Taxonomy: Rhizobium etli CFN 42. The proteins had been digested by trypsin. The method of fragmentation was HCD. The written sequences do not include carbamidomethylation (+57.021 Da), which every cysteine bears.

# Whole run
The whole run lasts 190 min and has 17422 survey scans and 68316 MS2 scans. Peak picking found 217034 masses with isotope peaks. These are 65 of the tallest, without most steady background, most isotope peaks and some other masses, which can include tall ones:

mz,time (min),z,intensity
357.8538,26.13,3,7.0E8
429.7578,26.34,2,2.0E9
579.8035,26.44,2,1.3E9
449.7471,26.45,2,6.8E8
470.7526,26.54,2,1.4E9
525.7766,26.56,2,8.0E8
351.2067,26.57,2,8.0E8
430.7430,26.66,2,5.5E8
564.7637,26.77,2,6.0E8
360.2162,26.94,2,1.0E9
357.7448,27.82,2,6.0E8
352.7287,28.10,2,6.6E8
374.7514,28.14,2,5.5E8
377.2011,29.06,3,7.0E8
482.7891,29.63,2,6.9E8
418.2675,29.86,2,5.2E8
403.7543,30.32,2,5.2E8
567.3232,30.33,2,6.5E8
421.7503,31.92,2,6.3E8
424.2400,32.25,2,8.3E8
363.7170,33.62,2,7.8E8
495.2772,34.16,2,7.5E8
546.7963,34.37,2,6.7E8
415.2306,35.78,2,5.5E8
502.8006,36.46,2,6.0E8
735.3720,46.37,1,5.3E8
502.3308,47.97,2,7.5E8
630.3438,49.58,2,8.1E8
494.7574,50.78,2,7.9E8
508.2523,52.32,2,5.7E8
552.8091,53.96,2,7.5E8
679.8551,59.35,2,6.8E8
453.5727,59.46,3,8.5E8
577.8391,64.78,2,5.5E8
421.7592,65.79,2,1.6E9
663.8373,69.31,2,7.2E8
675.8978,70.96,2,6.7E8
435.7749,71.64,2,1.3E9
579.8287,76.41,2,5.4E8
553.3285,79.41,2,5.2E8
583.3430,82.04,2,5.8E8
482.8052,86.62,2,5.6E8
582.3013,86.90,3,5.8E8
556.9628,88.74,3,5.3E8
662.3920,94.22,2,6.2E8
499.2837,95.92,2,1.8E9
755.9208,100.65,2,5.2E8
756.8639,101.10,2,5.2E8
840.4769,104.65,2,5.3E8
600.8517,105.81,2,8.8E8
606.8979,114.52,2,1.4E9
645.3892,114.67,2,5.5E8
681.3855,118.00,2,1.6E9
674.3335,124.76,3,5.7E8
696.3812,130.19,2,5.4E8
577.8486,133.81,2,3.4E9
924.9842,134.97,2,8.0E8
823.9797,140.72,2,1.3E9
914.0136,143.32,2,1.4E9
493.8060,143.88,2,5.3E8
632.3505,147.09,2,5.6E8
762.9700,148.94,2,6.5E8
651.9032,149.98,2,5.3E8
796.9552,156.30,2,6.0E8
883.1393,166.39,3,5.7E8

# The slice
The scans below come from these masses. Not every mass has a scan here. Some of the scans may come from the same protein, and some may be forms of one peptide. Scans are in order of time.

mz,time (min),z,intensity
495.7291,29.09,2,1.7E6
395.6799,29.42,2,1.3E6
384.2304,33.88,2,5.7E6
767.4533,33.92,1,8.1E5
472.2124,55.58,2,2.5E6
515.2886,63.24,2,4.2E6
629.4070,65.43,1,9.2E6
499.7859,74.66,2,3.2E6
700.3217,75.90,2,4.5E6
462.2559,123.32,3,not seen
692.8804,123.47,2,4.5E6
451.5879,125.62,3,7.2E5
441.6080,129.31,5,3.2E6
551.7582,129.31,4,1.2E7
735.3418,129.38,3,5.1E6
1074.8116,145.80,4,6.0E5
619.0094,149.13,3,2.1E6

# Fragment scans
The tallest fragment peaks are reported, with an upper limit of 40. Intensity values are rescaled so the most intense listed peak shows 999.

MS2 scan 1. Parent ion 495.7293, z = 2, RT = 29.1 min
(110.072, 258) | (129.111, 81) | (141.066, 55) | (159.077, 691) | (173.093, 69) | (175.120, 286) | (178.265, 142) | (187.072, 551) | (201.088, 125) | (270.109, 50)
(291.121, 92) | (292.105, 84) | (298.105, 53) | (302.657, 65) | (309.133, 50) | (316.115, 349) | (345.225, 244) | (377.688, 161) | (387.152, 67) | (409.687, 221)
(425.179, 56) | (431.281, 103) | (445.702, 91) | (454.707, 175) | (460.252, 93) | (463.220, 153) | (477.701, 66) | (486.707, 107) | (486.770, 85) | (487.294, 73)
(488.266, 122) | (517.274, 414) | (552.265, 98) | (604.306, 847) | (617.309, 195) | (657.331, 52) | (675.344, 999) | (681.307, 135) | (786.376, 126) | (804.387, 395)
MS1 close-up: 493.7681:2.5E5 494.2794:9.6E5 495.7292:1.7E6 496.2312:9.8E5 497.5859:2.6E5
Peptide: DAEASGDAVR, probability 99%
Labelled peaks: 159.077 -> a2, 173.093 -> internal AE-28, 175.120 -> y1, 187.072 -> b2, 201.088 -> internal AE, 298.105 -> b3-18, 302.657 -> y6^2, 316.115 -> b3, 345.225 -> y3, 387.152 -> b4, 460.252 -> y4, 517.274 -> y5, 604.306 -> y6, 657.331 -> y7-18, 675.344 -> y7, 786.376 -> y8-18, 804.387 -> y8

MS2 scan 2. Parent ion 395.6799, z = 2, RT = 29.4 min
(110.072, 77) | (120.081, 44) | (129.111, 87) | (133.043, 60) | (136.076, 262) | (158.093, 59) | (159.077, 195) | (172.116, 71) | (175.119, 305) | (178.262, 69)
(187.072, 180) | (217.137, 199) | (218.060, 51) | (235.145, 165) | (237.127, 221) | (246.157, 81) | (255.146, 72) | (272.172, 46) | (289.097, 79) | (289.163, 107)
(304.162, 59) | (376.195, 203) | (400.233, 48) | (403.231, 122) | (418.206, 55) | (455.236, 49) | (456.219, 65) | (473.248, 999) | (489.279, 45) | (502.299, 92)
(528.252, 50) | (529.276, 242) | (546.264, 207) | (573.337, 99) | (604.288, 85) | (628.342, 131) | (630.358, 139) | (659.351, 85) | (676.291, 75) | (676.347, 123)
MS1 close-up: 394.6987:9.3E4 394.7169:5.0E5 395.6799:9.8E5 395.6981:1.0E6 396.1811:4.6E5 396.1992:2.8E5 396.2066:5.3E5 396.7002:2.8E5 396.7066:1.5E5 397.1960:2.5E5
Peptide: DAMPSGGR, probability 90%
Labelled peaks: 158.093 -> y1-17, 159.077 -> a2, 175.119 -> y1, 187.072 -> b2, 237.127 -> y5^2, 289.163 -> y3, 376.195 -> y4, 455.236 -> y5-18, 456.219 -> y5-17, 473.248 -> y5, 604.288 -> y6

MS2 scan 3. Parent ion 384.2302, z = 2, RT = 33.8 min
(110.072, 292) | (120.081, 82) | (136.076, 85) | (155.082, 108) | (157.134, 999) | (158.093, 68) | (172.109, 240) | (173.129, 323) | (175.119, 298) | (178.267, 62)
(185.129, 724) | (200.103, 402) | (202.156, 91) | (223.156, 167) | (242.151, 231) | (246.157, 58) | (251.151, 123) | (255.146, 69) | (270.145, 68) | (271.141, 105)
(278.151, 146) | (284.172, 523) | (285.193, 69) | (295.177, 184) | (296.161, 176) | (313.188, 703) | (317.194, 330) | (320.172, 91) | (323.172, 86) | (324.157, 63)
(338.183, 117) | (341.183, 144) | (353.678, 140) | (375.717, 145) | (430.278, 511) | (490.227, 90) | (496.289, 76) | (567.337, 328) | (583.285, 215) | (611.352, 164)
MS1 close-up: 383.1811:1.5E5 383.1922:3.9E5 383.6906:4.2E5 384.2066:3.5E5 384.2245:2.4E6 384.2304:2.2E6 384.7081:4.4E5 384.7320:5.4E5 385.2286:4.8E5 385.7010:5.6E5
Peptide: SIHIAAR, probability 99%
Labelled peaks: 110.072 -> imm(H), 158.093 -> y1-17, 173.129 -> a2, 175.119 -> y1, 246.157 -> y2, 284.172 -> y5^2, 317.194 -> y3, 320.172 -> b3-18, 338.183 -> b3, 375.717 -> precursor-17^2, 430.278 -> y4, 567.337 -> y5

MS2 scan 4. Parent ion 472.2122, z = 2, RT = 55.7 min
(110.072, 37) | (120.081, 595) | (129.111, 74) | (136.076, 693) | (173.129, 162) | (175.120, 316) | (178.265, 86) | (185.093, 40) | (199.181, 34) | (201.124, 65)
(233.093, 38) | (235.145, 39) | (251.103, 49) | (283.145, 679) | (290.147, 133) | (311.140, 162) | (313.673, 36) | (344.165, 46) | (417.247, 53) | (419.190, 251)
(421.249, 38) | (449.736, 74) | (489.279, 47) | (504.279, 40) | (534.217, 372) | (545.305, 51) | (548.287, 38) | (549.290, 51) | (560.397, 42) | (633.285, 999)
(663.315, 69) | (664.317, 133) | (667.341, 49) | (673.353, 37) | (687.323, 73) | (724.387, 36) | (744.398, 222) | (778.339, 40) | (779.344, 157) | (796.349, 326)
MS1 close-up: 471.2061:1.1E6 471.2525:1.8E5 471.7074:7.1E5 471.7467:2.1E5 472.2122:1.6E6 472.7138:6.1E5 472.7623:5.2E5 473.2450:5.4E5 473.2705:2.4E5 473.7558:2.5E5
Peptide: FYVDEDR, probability 99%
Labelled peaks: 120.081 -> imm(F), 136.076 -> imm(Y), 175.120 -> y1, 283.145 -> a2, 290.147 -> y2, 311.140 -> b2, 419.190 -> y3, 534.217 -> y4, 633.285 -> y5, 778.339 -> y6-18, 796.349 -> y6

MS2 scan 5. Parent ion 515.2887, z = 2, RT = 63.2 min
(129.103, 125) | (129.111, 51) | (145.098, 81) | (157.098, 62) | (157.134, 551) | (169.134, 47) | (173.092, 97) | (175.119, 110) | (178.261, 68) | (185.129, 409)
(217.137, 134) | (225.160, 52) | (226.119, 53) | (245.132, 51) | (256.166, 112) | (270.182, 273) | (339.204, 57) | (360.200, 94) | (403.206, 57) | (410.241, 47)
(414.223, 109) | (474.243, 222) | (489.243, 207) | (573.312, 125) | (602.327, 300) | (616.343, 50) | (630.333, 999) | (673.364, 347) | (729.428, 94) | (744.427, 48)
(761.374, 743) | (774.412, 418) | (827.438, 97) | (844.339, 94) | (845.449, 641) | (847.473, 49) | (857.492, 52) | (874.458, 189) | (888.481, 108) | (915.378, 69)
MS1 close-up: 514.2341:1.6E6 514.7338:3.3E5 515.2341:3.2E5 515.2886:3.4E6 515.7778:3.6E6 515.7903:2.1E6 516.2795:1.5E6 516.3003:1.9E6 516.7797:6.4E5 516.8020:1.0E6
Peptide: ALATALEQGR, probability 99%
Labelled peaks: 145.098 -> internal AT-28, 157.134 -> a2, 173.092 -> internal AT, 175.119 -> y1, 185.129 -> b2, 256.166 -> b3, 339.204 -> b4-18, 360.200 -> y3, 410.241 -> b5-18, 414.223 -> y8-18^2, 489.243 -> y4, 602.327 -> y5, 673.364 -> y6, 774.412 -> y7, 827.438 -> y8-18, 845.449 -> y8
Looks chimeric with: GVIMGVANNR [z=2] - 157.098 -> b2, 270.182 -> b3, 403.206 -> y3, 474.243 -> y4, 573.312 -> y5, 630.333 -> y6, 761.374 -> y7, 874.458 -> y8

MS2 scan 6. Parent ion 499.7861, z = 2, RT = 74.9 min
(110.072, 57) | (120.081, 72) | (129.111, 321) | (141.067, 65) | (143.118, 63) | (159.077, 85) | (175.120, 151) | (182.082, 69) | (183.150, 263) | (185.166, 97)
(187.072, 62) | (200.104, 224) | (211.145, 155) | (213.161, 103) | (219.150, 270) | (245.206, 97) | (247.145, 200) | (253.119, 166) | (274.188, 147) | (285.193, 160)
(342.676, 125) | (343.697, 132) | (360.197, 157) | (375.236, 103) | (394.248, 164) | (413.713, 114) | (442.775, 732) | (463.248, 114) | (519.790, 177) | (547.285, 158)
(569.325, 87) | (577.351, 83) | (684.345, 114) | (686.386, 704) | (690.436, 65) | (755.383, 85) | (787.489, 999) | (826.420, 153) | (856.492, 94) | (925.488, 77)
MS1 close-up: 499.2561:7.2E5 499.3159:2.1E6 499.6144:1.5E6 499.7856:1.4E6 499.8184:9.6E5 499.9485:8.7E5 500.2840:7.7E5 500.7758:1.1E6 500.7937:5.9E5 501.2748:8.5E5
Peptide: AAGLPETALR, probability 90%
Labelled peaks: 175.120 -> y1, 200.104 -> b3, 343.697 -> y6^2, 686.386 -> y6, 856.492 -> y8

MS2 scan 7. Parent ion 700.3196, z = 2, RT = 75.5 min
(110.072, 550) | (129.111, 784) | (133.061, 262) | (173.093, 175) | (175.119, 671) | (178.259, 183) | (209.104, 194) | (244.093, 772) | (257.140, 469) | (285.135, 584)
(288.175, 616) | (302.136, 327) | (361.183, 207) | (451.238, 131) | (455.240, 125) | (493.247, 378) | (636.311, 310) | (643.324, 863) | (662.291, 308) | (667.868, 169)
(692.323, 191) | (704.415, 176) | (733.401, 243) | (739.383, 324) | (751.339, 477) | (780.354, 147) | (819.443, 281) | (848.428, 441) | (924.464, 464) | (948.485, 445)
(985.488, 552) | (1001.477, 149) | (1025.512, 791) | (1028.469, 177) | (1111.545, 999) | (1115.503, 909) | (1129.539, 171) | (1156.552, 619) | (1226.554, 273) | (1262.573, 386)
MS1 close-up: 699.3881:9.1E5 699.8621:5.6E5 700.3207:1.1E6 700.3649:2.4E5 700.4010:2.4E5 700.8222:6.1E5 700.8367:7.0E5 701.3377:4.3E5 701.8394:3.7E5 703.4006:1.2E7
Peptide: HFSTFYTPEDR, probability 99%
Labelled peaks: 110.072 -> imm(H), 175.119 -> y1, 257.140 -> a2, 285.135 -> b2, 780.354 -> y6, 1028.469 -> y8, 1115.503 -> y9, 1262.573 -> y10

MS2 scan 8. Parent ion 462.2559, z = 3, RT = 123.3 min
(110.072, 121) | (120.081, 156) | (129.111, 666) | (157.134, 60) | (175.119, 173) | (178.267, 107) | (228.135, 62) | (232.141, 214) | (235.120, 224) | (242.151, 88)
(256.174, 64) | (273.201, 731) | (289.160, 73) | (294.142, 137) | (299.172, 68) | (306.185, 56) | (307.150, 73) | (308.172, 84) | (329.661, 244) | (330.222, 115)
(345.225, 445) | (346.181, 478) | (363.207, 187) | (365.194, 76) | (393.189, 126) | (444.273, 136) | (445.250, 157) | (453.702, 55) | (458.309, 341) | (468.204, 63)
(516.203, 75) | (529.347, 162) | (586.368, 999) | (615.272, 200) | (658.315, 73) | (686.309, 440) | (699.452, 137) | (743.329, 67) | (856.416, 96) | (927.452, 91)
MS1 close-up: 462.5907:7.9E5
Peptide: AVHCFAIGALLGR, probability 99%
Labelled peaks: 110.072 -> imm(H), 120.081 -> imm(F), 175.119 -> y1, 232.141 -> y2, 242.151 -> internal AIG, 308.172 -> b3, 345.225 -> y3, 458.309 -> y4, 468.204 -> b4, 516.203 -> internal HCFA, 529.347 -> y5, 586.368 -> y6, 615.272 -> b5, 658.315 -> a6, 686.309 -> b6, 699.452 -> y7, 856.416 -> b8, 927.452 -> b9

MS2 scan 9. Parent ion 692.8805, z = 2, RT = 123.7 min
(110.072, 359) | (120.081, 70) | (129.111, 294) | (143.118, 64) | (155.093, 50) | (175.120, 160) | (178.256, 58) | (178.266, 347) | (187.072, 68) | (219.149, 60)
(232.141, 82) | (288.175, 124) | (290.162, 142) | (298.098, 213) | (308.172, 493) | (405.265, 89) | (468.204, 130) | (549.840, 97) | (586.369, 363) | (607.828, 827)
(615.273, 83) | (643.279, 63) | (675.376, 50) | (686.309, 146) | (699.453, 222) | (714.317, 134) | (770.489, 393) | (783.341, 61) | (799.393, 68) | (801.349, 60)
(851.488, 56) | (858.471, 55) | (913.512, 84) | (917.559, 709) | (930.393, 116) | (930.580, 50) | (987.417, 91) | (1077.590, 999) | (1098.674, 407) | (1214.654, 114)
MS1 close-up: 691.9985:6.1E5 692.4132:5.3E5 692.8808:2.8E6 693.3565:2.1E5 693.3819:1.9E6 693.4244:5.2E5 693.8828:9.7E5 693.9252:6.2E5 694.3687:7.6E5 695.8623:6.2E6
The same neutral mass as scan 8, in a different charge state and at about the same time. Shared peaks include scan 8's b3, b4, b5, b6, y1, y2, y6 and y7.
Peptide: AVHCFAIGALLGR, probability 99%
Labelled peaks: 110.072 -> imm(H), 120.081 -> imm(F), 143.118 -> a2, 175.120 -> y1, 232.141 -> y2, 290.162 -> b3-18, 298.098 -> internal HC, 308.172 -> b3, 468.204 -> b4, 586.369 -> y6, 607.828 -> y11^2, 615.273 -> b5, 686.309 -> b6, 699.453 -> y7, 770.489 -> y8, 799.393 -> b7, 917.559 -> y9, 1077.590 -> y10, 1214.654 -> y11

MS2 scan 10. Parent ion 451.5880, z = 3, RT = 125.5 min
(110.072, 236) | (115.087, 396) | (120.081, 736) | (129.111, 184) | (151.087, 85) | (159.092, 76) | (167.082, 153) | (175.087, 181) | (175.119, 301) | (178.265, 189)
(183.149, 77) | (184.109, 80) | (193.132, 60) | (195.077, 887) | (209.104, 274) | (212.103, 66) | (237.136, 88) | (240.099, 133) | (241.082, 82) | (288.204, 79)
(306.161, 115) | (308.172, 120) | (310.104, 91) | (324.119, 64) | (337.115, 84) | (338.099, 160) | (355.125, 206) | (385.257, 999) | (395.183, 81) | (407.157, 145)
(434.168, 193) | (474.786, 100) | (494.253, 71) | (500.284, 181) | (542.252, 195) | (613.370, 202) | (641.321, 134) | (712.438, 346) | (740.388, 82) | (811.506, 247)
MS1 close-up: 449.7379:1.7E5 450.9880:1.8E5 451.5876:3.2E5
Peptide: FWAHVVIDPIR, probability 99%
Labelled peaks: 110.072 -> imm(H), 120.081 -> imm(F), 159.092 -> imm(W), 175.119 -> y1, 193.132 -> y3^2, 209.104 -> internal AH, 237.136 -> internal HV, 288.204 -> y2, 306.161 -> a2, 308.172 -> internal AHV, 385.257 -> y3, 395.183 -> internal WAH, 474.786 -> y8^2, 494.253 -> internal WAHV, 500.284 -> y4, 542.252 -> b4, 613.370 -> y5, 641.321 -> b5, 712.438 -> y6, 740.388 -> b6, 811.506 -> y7

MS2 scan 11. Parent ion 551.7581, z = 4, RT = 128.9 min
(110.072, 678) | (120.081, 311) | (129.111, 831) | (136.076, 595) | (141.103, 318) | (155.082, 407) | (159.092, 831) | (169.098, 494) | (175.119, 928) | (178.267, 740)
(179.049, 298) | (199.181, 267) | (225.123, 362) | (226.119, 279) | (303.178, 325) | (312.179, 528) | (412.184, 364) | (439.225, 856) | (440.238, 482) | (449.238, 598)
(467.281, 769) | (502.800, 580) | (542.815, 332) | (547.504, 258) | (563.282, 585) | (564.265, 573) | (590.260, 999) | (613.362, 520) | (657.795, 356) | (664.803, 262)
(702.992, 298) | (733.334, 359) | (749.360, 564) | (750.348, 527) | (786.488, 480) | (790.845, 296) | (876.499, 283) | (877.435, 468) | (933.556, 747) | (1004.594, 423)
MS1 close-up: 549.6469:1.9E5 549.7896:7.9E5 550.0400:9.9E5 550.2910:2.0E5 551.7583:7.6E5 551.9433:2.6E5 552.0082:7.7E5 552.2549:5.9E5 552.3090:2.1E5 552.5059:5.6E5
Peptide: PGAADLVDHGMDYLWNHHR, probability 99%
Labelled peaks: 110.072 -> imm(H), 136.076 -> imm(Y), 155.082 -> b2, 159.092 -> imm(W), 175.119 -> y1, 225.123 -> y3^2, 226.119 -> b3, 312.179 -> y2, 412.184 -> b5, 449.238 -> y3, 547.504 -> precursor-17^4, 563.282 -> y4, 590.260 -> b12^2, 664.803 -> y10^2, 702.992 -> y18^3, 733.334 -> y11^2, 749.360 -> y5, 790.845 -> y12^2

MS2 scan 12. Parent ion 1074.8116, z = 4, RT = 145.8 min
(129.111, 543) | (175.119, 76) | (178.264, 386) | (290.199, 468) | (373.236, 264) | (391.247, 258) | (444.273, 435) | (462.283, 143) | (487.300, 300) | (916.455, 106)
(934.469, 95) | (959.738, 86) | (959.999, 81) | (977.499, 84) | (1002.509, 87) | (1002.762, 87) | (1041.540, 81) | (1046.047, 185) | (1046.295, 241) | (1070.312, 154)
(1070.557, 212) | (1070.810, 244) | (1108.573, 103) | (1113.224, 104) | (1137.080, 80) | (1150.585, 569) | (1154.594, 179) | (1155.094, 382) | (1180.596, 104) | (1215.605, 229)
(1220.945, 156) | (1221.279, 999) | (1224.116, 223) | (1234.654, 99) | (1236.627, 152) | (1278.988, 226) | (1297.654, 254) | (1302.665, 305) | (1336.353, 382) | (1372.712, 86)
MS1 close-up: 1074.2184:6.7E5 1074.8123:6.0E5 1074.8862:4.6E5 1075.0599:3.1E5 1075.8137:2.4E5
Peptide: none found

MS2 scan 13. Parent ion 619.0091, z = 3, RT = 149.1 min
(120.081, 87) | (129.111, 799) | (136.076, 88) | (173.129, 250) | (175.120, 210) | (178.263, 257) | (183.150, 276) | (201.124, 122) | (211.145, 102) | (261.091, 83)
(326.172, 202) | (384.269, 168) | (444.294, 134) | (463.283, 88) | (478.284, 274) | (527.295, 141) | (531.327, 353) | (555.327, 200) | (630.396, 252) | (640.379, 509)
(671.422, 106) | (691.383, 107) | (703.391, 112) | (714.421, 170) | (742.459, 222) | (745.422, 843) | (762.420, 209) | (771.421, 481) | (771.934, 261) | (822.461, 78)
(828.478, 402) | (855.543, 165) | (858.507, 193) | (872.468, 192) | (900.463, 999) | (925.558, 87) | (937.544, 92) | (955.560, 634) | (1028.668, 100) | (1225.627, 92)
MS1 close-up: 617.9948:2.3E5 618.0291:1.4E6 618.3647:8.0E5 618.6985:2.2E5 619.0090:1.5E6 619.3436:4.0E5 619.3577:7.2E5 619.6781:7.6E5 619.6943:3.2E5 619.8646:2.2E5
Peptide: RQELLMEPIDVSGLVR, probability 99%
Labelled peaks: 175.120 -> y1, 183.150 -> internal PI-28, 211.145 -> internal PI, 261.091 -> internal ME, 326.172 -> internal PID, 444.294 -> y4, 478.284 -> y9^2, 527.295 -> b4, 531.327 -> y5, 630.396 -> y6, 640.379 -> b5, 745.422 -> y7, 771.421 -> b6, 858.507 -> y8, 872.468 -> a7, 900.463 -> b7, 937.544 -> y9-18, 955.560 -> y9, 1225.627 -> b10

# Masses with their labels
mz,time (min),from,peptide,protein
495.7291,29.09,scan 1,DAEASGDAVR,Methyl-accepting chemotaxis protein (Q2K4G2)
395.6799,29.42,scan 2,DAMPSGGR,histidine kinase (Q2K017)
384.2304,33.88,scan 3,SIHIAAR,Hypothetical conserved protein (Q2K666)
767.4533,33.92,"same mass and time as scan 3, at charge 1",SIHIAAR,Hypothetical conserved protein (Q2K666)
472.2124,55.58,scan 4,FYVDEDR,histidine kinase (Q2K017)
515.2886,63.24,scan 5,ALATALEQGR,histidine kinase (Q2K017)
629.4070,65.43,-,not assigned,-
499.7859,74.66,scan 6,AAGLPETALR,histidine kinase (Q2K017)
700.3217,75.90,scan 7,HFSTFYTPEDR,histidine kinase (Q2K017)
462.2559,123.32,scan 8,AVHCFAIGALLGR,Hypothetical conserved protein (Q2K666)
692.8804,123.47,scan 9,AVHCFAIGALLGR,Hypothetical conserved protein (Q2K666)
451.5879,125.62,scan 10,FWAHVVIDPIR,histidine kinase (Q2K017)
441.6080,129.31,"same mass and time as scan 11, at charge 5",PGAADLVDHGMDYLWNHHR,Hypothetical conserved protein (Q2K666)
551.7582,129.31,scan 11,PGAADLVDHGMDYLWNHHR,Hypothetical conserved protein (Q2K666)
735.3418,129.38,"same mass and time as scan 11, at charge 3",PGAADLVDHGMDYLWNHHR,Hypothetical conserved protein (Q2K666)
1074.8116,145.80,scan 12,not assigned,-
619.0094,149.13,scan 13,RQELLMEPIDVSGLVR,histidine kinase (Q2K017)

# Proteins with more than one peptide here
- Scans 2, 4, 5, 6, 7, 10 and 13: 7 peptides of histidine kinase (RHE_PE00024, Q2K017). These scans cover residues 64-70, 78-87, 102-112, 188-208, 344-359 and 406-413 of its 645 residues.
- Scans 3, 8, 9 and 11: 3 peptides of Hypothetical conserved protein (RHE_CH02902, Q2K666). These scans cover residues 63-101 of its 419 residues.